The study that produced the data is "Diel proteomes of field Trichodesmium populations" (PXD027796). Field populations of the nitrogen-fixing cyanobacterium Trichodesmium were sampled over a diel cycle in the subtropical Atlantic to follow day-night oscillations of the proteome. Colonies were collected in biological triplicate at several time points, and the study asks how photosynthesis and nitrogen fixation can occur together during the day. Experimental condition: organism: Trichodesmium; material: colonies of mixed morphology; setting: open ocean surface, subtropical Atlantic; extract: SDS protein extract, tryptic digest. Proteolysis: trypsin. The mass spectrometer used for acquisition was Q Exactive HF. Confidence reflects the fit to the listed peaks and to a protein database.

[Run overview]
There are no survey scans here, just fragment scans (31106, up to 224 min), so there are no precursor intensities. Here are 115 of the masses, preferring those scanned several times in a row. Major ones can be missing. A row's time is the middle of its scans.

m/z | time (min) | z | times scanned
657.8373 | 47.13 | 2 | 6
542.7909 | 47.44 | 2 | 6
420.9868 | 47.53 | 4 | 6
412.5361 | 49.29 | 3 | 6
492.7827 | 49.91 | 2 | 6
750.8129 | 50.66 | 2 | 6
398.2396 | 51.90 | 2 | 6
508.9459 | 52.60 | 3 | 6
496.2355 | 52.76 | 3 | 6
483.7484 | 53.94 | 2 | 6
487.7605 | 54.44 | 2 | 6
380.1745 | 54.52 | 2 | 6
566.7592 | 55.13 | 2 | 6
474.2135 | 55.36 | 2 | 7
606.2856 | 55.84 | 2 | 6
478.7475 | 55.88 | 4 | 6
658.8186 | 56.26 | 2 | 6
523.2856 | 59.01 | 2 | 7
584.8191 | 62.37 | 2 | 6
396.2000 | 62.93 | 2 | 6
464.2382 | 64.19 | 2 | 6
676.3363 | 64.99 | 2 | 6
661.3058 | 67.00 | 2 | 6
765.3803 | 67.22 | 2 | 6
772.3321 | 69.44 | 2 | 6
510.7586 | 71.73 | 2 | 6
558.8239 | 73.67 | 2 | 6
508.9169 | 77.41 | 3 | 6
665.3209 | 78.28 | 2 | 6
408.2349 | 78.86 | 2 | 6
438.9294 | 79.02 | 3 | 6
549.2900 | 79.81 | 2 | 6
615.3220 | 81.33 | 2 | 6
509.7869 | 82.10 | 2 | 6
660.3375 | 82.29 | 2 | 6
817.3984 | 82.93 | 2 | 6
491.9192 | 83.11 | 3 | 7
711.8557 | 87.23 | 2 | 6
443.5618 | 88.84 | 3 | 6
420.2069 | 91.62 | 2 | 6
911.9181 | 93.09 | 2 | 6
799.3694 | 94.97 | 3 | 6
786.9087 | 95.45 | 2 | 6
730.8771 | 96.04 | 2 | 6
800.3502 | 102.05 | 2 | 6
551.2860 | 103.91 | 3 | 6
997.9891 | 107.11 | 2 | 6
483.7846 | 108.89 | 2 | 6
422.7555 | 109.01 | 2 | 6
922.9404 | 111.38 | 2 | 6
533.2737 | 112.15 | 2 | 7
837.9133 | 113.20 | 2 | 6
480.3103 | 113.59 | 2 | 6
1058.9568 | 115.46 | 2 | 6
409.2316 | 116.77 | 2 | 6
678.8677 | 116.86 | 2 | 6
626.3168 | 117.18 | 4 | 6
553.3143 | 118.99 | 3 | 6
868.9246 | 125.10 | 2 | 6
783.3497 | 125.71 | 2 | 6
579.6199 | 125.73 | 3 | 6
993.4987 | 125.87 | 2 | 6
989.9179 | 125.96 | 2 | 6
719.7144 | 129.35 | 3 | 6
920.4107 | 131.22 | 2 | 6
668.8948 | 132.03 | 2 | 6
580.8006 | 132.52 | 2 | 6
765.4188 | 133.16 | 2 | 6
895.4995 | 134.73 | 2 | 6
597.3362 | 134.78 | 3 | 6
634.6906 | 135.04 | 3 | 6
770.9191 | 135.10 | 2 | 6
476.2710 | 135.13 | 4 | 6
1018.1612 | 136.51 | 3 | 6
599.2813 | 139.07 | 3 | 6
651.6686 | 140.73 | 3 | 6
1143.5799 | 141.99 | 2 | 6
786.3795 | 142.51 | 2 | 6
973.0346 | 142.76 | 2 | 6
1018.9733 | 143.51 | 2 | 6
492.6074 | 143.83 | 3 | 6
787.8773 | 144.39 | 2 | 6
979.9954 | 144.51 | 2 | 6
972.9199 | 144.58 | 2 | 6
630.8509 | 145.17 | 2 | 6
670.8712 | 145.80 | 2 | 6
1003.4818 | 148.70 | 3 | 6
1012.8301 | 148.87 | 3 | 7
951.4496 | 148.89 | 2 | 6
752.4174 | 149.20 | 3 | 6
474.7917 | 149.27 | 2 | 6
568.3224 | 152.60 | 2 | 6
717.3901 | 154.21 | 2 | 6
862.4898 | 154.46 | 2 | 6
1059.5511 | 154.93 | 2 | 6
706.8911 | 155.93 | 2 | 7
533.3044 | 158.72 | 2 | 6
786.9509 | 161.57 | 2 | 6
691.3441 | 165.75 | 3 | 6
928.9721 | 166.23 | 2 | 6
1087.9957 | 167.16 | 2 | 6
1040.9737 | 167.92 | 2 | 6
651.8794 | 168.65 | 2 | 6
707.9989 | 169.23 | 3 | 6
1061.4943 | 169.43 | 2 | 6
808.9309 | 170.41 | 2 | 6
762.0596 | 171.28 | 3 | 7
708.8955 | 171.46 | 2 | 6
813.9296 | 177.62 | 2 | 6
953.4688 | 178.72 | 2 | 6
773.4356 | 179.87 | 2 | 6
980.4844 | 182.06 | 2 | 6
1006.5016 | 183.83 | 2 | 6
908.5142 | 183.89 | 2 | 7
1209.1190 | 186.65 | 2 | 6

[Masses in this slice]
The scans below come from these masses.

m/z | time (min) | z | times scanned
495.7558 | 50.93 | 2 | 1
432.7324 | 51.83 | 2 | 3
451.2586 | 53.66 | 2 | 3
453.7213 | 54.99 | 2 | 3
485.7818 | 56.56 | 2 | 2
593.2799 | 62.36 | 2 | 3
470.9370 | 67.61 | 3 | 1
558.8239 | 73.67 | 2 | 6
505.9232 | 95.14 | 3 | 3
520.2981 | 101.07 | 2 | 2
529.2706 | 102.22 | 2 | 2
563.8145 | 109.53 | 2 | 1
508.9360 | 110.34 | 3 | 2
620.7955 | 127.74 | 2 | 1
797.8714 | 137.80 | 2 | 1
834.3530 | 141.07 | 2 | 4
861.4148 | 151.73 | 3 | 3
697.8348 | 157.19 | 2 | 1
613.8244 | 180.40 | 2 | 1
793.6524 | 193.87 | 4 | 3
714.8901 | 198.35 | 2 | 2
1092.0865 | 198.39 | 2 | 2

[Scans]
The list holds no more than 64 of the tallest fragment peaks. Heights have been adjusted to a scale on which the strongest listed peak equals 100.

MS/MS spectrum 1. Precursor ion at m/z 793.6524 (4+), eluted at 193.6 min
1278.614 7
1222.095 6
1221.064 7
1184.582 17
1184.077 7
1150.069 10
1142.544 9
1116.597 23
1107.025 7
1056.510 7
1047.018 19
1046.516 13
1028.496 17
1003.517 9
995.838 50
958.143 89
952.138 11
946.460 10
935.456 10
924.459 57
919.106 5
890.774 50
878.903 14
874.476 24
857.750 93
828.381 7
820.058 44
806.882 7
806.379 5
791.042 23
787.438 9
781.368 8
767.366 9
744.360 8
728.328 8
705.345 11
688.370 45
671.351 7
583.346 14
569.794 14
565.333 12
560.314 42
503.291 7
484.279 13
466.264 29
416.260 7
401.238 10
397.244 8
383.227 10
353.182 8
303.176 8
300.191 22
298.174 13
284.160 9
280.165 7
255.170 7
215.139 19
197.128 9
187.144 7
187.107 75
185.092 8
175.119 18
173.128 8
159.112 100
Ion assignments: 175.119 (y1 +R) | 303.176 (y2 +Q) | 416.260 (y3 +I) | 503.291 (y4 +S) | 560.314 (y5 +G) | 688.370 (y6 +Q) | 787.438 (y7 +V) | 874.476 (y8 +S) | 1003.517 (y9 +E) | 1116.597 (y10 +L) | 1046.516 (y20^2) | 767.366 (y22^3 +AD(na)) | 791.042 (y23^3 +A) | 857.750 (y25^3 +VT) | 890.774 (y26^3 +V) | 924.459 (y27^3 +T) | 958.143 (y28^3 +T) | 995.838 (y29^3 +I) | 187.107 (b2 +SV) | 300.191 (b3 +I) | 401.238 (b4 +T) | 1028.496 (b21^2) | 671.351 (y6-NH3) | 383.227 (b4-H2O) | 484.279 (b5-H2O) | 583.346 (b6-H2O) | 1184.077 (b24-H2O^2) | 1184.582 (b24-NH3^2) | 159.112 (a2) | 185.092 (int. PS) | 187.144 (int. IT-CO) | 197.128 (int. IT-H2O) | 215.139 (int. IT) | 1047.018 (y20^2 iso1)
Assignment: SVITTVVTAADAAGRFPSSSDLESVQGSIQR and a sodium ion in place of a proton (+21.982 Da), position not fixed by the fragments - 0.90

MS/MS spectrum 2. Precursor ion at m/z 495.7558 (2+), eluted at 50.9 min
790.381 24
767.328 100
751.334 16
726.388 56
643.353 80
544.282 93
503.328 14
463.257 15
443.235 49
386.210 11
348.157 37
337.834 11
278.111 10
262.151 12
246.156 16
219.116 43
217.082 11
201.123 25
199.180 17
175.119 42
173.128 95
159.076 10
Ion assignments: 175.119 (y1 +R) | 386.210 (y3 +PN) | 443.235 (y4 +G) | 544.282 (y5 +T) | 643.353 (y6 +V) | 790.381 (y7 +M(ox)) | 201.123 (b2 +SL) | 348.157 (b3 +M(ox)) | 726.388 (y7-CH4SO) | 173.128 (a2) | 159.076 (int. TG)
Assignment: SLM(ox)VTGPNR - 0.99

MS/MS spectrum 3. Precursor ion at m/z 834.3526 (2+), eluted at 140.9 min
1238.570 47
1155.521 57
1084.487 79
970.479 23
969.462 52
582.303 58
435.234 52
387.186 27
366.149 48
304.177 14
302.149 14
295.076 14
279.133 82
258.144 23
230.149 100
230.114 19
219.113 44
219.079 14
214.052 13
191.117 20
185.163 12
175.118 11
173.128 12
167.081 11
Ion assignments: no assignments
Assignment: none found

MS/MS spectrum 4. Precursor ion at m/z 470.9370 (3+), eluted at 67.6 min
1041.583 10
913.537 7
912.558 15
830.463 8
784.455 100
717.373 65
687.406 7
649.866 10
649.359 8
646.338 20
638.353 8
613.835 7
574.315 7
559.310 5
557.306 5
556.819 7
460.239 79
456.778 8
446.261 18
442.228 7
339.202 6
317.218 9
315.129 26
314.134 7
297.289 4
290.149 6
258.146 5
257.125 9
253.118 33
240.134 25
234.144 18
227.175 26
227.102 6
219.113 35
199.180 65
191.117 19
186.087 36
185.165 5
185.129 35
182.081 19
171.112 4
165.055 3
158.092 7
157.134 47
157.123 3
Ion assignments: 317.218 (y3 +GIK) | 446.261 (y4 +E) | 574.315 (y5 +Q) | 687.406 (y6 +L) | 784.455 (y7 +P) | 912.558 (y8 +K) | 456.778 (y8^2) | 1041.583 (y9 +E) | 556.819 (y10^2 +A) | 613.835 (y11^2 +N) | 649.359 (y12^2 +A) | 185.129 (b2 +LA) | 157.134 (a2) | 257.125 (int. ANA) | 315.129 (int. NAE) | 339.202 (int. PLQ) | 638.353 (int. PLQEGI) | 649.866 (y12^2 iso1)
Assignment: LANAEKPLQEGIK - 0.99

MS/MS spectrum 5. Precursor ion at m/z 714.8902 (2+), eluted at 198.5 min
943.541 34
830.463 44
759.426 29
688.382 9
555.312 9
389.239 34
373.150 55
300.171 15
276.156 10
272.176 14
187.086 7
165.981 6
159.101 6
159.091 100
Ion assignments: 276.156 (y2 +EK) | 389.239 (y3 +L) | 688.382 (y6 +ADI) | 759.426 (y7 +A) | 830.463 (y8 +A) | 943.541 (y9 +L) | 373.150 (b3 +GEW) | 272.176 (int. WL-CO) | 300.171 (int. WL) | 159.091 (imm W)
Assignment: GEWLLAAADILEK - 0.99

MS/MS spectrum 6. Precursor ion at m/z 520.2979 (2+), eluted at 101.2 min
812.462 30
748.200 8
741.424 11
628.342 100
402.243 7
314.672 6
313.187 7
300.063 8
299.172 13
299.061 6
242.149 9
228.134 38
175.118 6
Ion assignments: 175.118 (y1 +R) | 402.243 (y3 +NL) | 628.342 (y5 +PE) | 314.672 (y5^2) | 741.424 (y6 +L) | 812.462 (y7 +A) | 228.134 (b3 +GAV) | 299.172 (b4 +A) | 242.149 (int. AVA)
Assignment: GAVALPENLR - 0.99

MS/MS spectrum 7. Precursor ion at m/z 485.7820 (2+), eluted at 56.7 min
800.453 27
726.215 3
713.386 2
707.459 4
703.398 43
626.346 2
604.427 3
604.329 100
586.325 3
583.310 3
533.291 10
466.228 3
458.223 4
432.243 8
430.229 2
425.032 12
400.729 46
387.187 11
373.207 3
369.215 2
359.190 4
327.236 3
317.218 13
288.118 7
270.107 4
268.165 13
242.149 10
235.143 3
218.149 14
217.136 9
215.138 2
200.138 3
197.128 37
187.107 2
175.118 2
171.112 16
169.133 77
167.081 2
Ion assignments: 218.149 (y2 +AK) | 317.218 (y3 +V) | 432.243 (y4 +D) | 533.291 (y5 +T) | 604.329 (y6 +A) | 703.398 (y7 +V) | 800.453 (y8 +P) | 400.729 (y8^2) | 171.112 (b2 +AV) | 268.165 (b3 +P) | 200.138 (y2-H2O) | 169.133 (int. VP-CO) | 197.128 (int. VP) | 270.107 (int. ATD-H2O) | 288.118 (int. ATD) | 369.215 (int. PVAT) | 387.187 (int. VATD) | 583.310 (int. PVATDV)
Assignment: AVPVATDVAK - 0.99

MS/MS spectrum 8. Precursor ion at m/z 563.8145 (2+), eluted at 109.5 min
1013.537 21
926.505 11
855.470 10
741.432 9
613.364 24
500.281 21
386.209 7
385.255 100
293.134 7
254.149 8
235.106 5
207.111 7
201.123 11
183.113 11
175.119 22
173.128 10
Ion assignments: 175.119 (y1 +R) | 385.255 (y3 +PI) | 500.281 (y4 +D) | 613.364 (y5 +L) | 741.432 (y6 +Q) | 855.470 (y7 +N) | 926.505 (y8 +A) | 1013.537 (y9 +S) | 201.123 (b2 +LS) | 386.209 (b4 +AN) | 183.113 (b2-H2O) | 254.149 (b3-H2O) | 173.128 (a2)
Assignment: LSANQLDPIR - 0.99

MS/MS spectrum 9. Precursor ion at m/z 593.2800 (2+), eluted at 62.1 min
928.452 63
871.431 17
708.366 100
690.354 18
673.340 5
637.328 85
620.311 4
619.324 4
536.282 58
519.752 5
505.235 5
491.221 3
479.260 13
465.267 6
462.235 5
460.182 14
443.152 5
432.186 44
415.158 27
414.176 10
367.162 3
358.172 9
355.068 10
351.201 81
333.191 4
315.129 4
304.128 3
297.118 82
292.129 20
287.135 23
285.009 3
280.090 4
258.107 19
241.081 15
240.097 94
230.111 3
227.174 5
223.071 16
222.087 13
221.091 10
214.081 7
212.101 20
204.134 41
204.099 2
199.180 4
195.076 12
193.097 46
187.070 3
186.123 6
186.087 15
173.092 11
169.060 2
Ion assignments: 204.134 (y2 +GK) | 351.201 (y3 +F) | 479.260 (y4 +Q) | 536.282 (y5 +G) | 637.328 (y6 +T) | 708.366 (y7 +A) | 871.431 (y8 +Y) | 928.452 (y9 +G) | 258.107 (b2 +EQ) | 315.129 (b3 +G) | 186.123 (y2-H2O) | 333.191 (y3-H2O) | 462.235 (y4-NH3) | 619.324 (y6-H2O) | 690.354 (y7-H2O) | 519.752 (y10-H2O^2) | 240.097 (b2-H2O) | 241.081 (b2-NH3) | 297.118 (b3-H2O) | 460.182 (b4-H2O) | 230.111 (a2) | 287.135 (a3) | 173.092 (int. AT) | 186.087 (int. QG) | 193.097 (int. GY-CO) | 221.091 (int. GY) | 292.129 (int. GYA) | 358.172 (int. ATGQ)
Assignment: EQGYATGQFGK - 0.99

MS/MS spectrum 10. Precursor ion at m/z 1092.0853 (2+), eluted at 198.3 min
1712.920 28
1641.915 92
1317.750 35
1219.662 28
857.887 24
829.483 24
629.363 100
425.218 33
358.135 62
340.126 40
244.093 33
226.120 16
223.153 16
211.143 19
Ion assignments: 629.363 (y6) | 829.483 (y8 +LS) | 1317.750 (y12) | 1641.915 (y15 +PQV) | 244.093 (b2 +EN) | 358.135 (b3 +N) | 340.126 (b3-H2O) | 226.120 (int. PQ)
Assignment: ENNIAPQVVFEILSPGNTLK - 0.90

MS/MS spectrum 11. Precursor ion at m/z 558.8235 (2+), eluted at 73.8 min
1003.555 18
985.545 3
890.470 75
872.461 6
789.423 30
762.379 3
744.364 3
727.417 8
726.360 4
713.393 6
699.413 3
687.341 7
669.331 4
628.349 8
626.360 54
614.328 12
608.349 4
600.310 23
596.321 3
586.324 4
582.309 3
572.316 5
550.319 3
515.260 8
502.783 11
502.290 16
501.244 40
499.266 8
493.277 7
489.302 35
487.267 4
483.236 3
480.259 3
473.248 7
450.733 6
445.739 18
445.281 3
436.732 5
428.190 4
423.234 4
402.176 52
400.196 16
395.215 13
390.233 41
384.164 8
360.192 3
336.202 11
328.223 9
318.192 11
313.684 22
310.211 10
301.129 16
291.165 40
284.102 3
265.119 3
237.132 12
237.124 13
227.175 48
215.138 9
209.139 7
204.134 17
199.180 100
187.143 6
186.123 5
Ion assignments: 204.134 (y2 +GK) | 291.165 (y3 +S) | 390.233 (y4 +V) | 489.302 (y5 +V) | 626.360 (y6 +H) | 313.684 (y6^2) | 789.423 (y7 +Y) | 395.215 (y7^2) | 890.470 (y8 +T) | 445.739 (y8^2) | 1003.555 (y9 +L) | 227.175 (b2 +IL) | 328.223 (b3 +T) | 628.349 (b5 +YH) | 727.417 (b6 +V) | 186.123 (y2-H2O) | 608.349 (y6-H2O) | 872.461 (y8-H2O) | 436.732 (y8-H2O^2) | 985.545 (y9-H2O) | 493.277 (y9-H2O^2) | 310.211 (b3-H2O) | 199.180 (a2) | 699.413 (a6) | 187.143 (int. LT-CO) | 209.139 (int. HV-CO) | 215.138 (int. LT) | 237.124 (int. TY-CO) | 237.132 (int. HV) | 265.119 (int. TY) | 301.129 (int. YH) | 336.202 (int. HVV) | 384.164 (int. TYH-H2O) | 400.196 (int. YHV) | 402.176 (int. TYH) | 423.234 (int. HVVS) | 499.266 (int. YHVV) | 501.244 (int. TYHV) | 515.260 (int. LTYH)
Assignment: ILTYHVVSGK - 0.99

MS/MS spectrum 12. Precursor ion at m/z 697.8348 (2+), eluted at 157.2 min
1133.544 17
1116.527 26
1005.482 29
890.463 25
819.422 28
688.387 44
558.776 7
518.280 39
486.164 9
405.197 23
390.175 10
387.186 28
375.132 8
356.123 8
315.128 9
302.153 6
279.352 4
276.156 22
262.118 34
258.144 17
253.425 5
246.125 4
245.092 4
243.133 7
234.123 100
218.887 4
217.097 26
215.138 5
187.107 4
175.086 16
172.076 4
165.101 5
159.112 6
Ion assignments: 276.156 (y2 +EK) | 405.197 (y3 +E) | 518.280 (y4 +L) | 688.387 (y6 +GI) | 819.422 (y7 +M) | 890.463 (y8 +A) | 1005.482 (y9 +D) | 1133.544 (y10 +Q) | 262.118 (b2 +NF) | 390.175 (b3 +Q) | 258.144 (y2-H2O) | 387.186 (y3-H2O) | 1116.527 (y10-NH3) | 245.092 (b2-NH3) | 234.123 (a2) | 215.138 (int. LE-CO) | 243.133 (int. LE) | 302.153 (int. MGI) | 315.128 (int. QDA) | 375.132 (int. DAMG)
Assignment: NFQDAMGILEEK - 0.99

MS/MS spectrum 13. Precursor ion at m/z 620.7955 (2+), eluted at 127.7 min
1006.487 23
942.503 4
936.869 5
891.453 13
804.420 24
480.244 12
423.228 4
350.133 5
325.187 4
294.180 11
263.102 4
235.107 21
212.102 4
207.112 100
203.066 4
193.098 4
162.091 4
Ion assignments: 294.180 (y2 +FK) | 423.228 (y3 +E) | 480.244 (y4 +G) | 804.420 (y7 +PNL) | 891.453 (y8 +S) | 1006.487 (y9 +D) | 235.107 (b2 +SF) | 350.133 (b3 +D) | 207.112 (a2) | 203.066 (int. DS) | 212.102 (int. PN) | 263.102 (int. FD) | 325.187 (int. PNL)
Assignment: SFDSPNLGEFK - 0.99

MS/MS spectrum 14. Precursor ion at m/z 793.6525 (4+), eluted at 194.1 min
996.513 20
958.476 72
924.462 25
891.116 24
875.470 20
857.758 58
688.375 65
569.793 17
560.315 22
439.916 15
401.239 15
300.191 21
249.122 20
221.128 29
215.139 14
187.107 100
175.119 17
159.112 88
Ion assignments: 175.119 (y1 +R) | 560.315 (y5) | 688.375 (y6 +Q) | 569.793 (y10^2) | 857.758 (y25^3) | 924.462 (y27^3 +TV) | 187.107 (b2 +SV) | 300.191 (b3 +I) | 401.239 (b4 +T) | 159.112 (a2) | 215.139 (int. IT)
Assignment: SVITTVVTAADAAGRFPSSSDLESVQGSIQR plus a sodium ion in place of a proton (+21.982 Da), site not determined - 0.40; alternatively other - 0.60

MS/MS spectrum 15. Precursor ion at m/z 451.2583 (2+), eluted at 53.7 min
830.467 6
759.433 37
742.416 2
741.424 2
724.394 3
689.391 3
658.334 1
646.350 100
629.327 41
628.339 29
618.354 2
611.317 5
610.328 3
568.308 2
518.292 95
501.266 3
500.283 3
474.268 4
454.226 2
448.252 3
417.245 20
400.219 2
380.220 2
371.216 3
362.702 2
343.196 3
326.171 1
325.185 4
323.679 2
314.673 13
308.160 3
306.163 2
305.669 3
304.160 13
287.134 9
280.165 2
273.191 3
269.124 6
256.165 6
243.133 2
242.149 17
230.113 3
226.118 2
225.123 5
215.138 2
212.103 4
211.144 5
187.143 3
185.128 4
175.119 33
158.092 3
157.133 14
Ion assignments: 175.119 (y1 +R) | 304.160 (y2 +E) | 417.245 (y3 +I) | 518.292 (y4 +T) | 646.350 (y5 +Q) | 323.679 (y5^2) | 759.433 (y6 +I) | 380.220 (y6^2) | 830.467 (y7 +A) | 256.165 (b3 +AAI) | 158.092 (y1-NH3) | 287.134 (y2-NH3) | 400.219 (y3-NH3) | 500.283 (y4-H2O) | 501.266 (y4-NH3) | 628.339 (y5-H2O) | 629.327 (y5-NH3) | 314.673 (y5-H2O^2) | 741.424 (y6-H2O) | 371.216 (y6-H2O^2) | 157.133 (int. AI-CO) | 185.128 (int. AI) | 187.143 (int. TI-CO) | 212.103 (int. QT-H2O) | 215.138 (int. TI) | 225.123 (int. IE-H2O) | 230.113 (int. QT) | 242.149 (int. IQ) | 243.133 (int. IE) | 325.185 (int. IQT-H2O) | 343.196 (int. IQT)
Assignment: AAIQTIER - 0.99

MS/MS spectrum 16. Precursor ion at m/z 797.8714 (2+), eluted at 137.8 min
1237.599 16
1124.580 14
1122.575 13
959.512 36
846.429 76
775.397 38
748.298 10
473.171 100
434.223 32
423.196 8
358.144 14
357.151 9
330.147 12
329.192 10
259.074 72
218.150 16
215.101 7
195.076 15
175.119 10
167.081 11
Ion assignments: 218.150 (y2 +AK) | 434.223 (y4 +SE) | 775.397 (y7 +NNL) | 846.429 (y8 +A) | 959.512 (y9 +L) | 1122.575 (y10 +Y) | 1237.599 (y11 +D) | 259.074 (b2 +(pyro)-QM(ox)) | 358.144 (b3 +V) | 473.171 (b4 +D) | 195.076 (b2-CH4SO) | 330.147 (a3) | 215.101 (int. VD)
Assignment: (pyro)-QM(ox)VDYLANNLSEAK - 0.99

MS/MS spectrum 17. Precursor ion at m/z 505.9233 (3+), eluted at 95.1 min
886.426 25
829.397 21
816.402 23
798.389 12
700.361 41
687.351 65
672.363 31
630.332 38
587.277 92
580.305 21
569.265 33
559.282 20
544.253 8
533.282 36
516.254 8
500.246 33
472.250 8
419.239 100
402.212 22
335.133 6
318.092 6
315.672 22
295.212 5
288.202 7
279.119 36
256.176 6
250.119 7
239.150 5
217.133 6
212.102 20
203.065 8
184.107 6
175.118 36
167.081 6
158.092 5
Ion assignments: no assignments
Assignment: none found

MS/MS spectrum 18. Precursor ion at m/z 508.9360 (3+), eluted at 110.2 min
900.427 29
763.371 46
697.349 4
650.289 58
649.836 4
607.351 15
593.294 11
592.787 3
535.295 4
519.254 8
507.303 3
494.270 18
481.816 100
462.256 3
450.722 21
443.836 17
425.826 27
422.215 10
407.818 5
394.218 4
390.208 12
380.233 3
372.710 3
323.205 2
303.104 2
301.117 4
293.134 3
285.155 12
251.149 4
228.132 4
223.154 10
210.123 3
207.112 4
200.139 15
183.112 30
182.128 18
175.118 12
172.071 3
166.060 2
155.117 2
Ion assignments: no assignments
Assignment: none found

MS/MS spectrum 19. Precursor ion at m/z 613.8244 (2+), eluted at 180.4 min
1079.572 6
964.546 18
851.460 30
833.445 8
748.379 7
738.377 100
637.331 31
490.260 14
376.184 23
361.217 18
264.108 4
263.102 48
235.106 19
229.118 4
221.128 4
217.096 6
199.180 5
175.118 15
Ion assignments: 175.118 (y1 +R) | 637.331 (y4 +LYE(cam)) | 738.377 (y5 +T) | 851.460 (y6 +L) | 964.546 (y7 +L) | 263.102 (b2 +DF) | 376.184 (b3 +L) | 833.445 (y6-H2O) | 235.106 (a2)
Assignment: DFLLTLYE(cam)R - 0.70; alternatively other - 0.30

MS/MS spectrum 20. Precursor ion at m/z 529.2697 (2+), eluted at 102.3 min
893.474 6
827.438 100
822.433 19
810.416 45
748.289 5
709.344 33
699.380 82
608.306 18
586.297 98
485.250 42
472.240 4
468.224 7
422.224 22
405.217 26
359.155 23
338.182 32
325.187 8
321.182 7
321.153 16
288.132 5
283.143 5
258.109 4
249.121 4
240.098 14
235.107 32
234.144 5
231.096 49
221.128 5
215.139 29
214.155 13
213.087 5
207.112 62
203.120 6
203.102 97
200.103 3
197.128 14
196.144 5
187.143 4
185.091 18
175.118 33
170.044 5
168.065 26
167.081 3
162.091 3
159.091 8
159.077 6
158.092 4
Ion assignments: 175.118 (y1 +R) | 338.182 (y2 +Y) | 485.250 (y3 +F) | 586.297 (y4 +T) | 699.380 (y5 +L) | 827.438 (y6 +Q) | 231.096 (b2 +TE) | 359.155 (b3 +Q) | 472.240 (b4 +L) | 158.092 (y1-NH3) | 321.153 (y2-NH3) | 468.224 (y3-NH3) | 810.416 (y6-NH3) | 405.217 (y6-H2O^2) | 213.087 (b2-H2O) | 203.102 (a2) | 187.143 (int. LT-CO) | 197.128 (int. LT-H2O) | 215.139 (int. LT) | 221.128 (int. TF-CO) | 240.098 (int. EQ-H2O) | 249.121 (int. TF) | 258.109 (int. EQ)
Assignment: TEQLTFYR - 0.99
Probably mixed in: YAITWTSSK (2+, m/z 528.77): 234.144 (y2) | 235.107 (b2) | 422.224 (y4) | 608.306 (y5) | 822.433 (y7) | 893.474 (y8)

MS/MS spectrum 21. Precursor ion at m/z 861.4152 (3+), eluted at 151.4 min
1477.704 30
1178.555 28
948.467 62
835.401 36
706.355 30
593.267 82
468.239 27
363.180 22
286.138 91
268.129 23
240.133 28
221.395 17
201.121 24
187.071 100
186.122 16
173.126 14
Ion assignments: 363.180 (y3 +GMR) | 593.267 (y5 +TE) | 706.355 (y6 +I) | 835.401 (y7 +E) | 948.467 (y8 +L) | 1178.555 (y10 +TE) | 187.071 (b2 +EG) | 286.138 (b3 +V) | 268.129 (b3-H2O) | 468.239 (b5-H2O) | 173.126 (int. IS-CO) | 186.122 (int. GK) | 201.121 (int. IS)
Assignment: EGVISLEEGKSM(ox)QTELEITEGMR - 0.90

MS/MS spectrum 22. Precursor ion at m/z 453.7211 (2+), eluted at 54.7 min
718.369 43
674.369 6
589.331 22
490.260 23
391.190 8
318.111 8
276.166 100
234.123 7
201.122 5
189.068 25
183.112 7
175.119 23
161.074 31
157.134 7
Ion assignments: 175.119 (y1 +R) | 276.166 (y2 +T) | 391.190 (y3 +D) | 490.260 (y4 +V) | 589.331 (y5 +V) | 718.369 (y6 +E) | 189.068 (b2 +GM) | 318.111 (b3 +E) | 161.074 (a2)
Assignment: GMEVVDTR - 0.99

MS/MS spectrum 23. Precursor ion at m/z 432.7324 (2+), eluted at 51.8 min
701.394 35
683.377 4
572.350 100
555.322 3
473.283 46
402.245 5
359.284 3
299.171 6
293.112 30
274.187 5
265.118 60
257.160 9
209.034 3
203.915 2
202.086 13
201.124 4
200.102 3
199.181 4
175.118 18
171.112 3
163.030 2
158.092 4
Ion assignments: 175.118 (y1 +R) | 274.187 (y2 +V) | 402.245 (y3 +Q) | 473.283 (y4 +A) | 572.350 (y5 +V) | 701.394 (y6 +E) | 293.112 (b2 +YE) | 158.092 (y1-NH3) | 257.160 (y2-NH3) | 555.322 (y5-NH3) | 683.377 (y6-H2O) | 265.118 (a2) | 171.112 (int. VA) | 200.102 (int. AQ) | 299.171 (int. VAQ)
Assignment: YEVAQVR - 0.99

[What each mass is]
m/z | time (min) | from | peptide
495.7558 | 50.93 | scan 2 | SLM(ox)VTGPNR
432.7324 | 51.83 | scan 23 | YEVAQVR
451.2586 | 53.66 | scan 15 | AAIQTIER
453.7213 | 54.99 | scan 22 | GMEVVDTR
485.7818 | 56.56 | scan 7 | AVPVATDVAK
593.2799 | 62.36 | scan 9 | EQGYATGQFGK
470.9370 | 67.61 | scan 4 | LANAEKPLQEGIK
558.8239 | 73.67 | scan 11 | ILTYHVVSGK
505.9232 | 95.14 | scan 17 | unknown
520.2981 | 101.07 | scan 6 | GAVALPENLR
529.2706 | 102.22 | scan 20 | TEQLTFYR
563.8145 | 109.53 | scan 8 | LSANQLDPIR
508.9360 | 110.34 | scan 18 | unknown
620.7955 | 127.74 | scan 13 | SFDSPNLGEFK
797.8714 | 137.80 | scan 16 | (pyro)-QM(ox)VDYLANNLSEAK
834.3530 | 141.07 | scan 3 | unknown
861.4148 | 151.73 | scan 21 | EGVISLEEGKSM(ox)QTELEITEGMR
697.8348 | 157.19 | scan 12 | NFQDAMGILEEK
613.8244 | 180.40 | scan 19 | DFLLTLYE(cam)R (uncertain)
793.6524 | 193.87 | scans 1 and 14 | SVITTVVTAADAAGRFPSSSDLESVQGSIQR with a sodium ion in place of a proton (+21.982 Da); the site is not settled
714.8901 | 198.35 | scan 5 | GEWLLAAADILEK
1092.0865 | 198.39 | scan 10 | ENNIAPQVVFEILSPGNTLK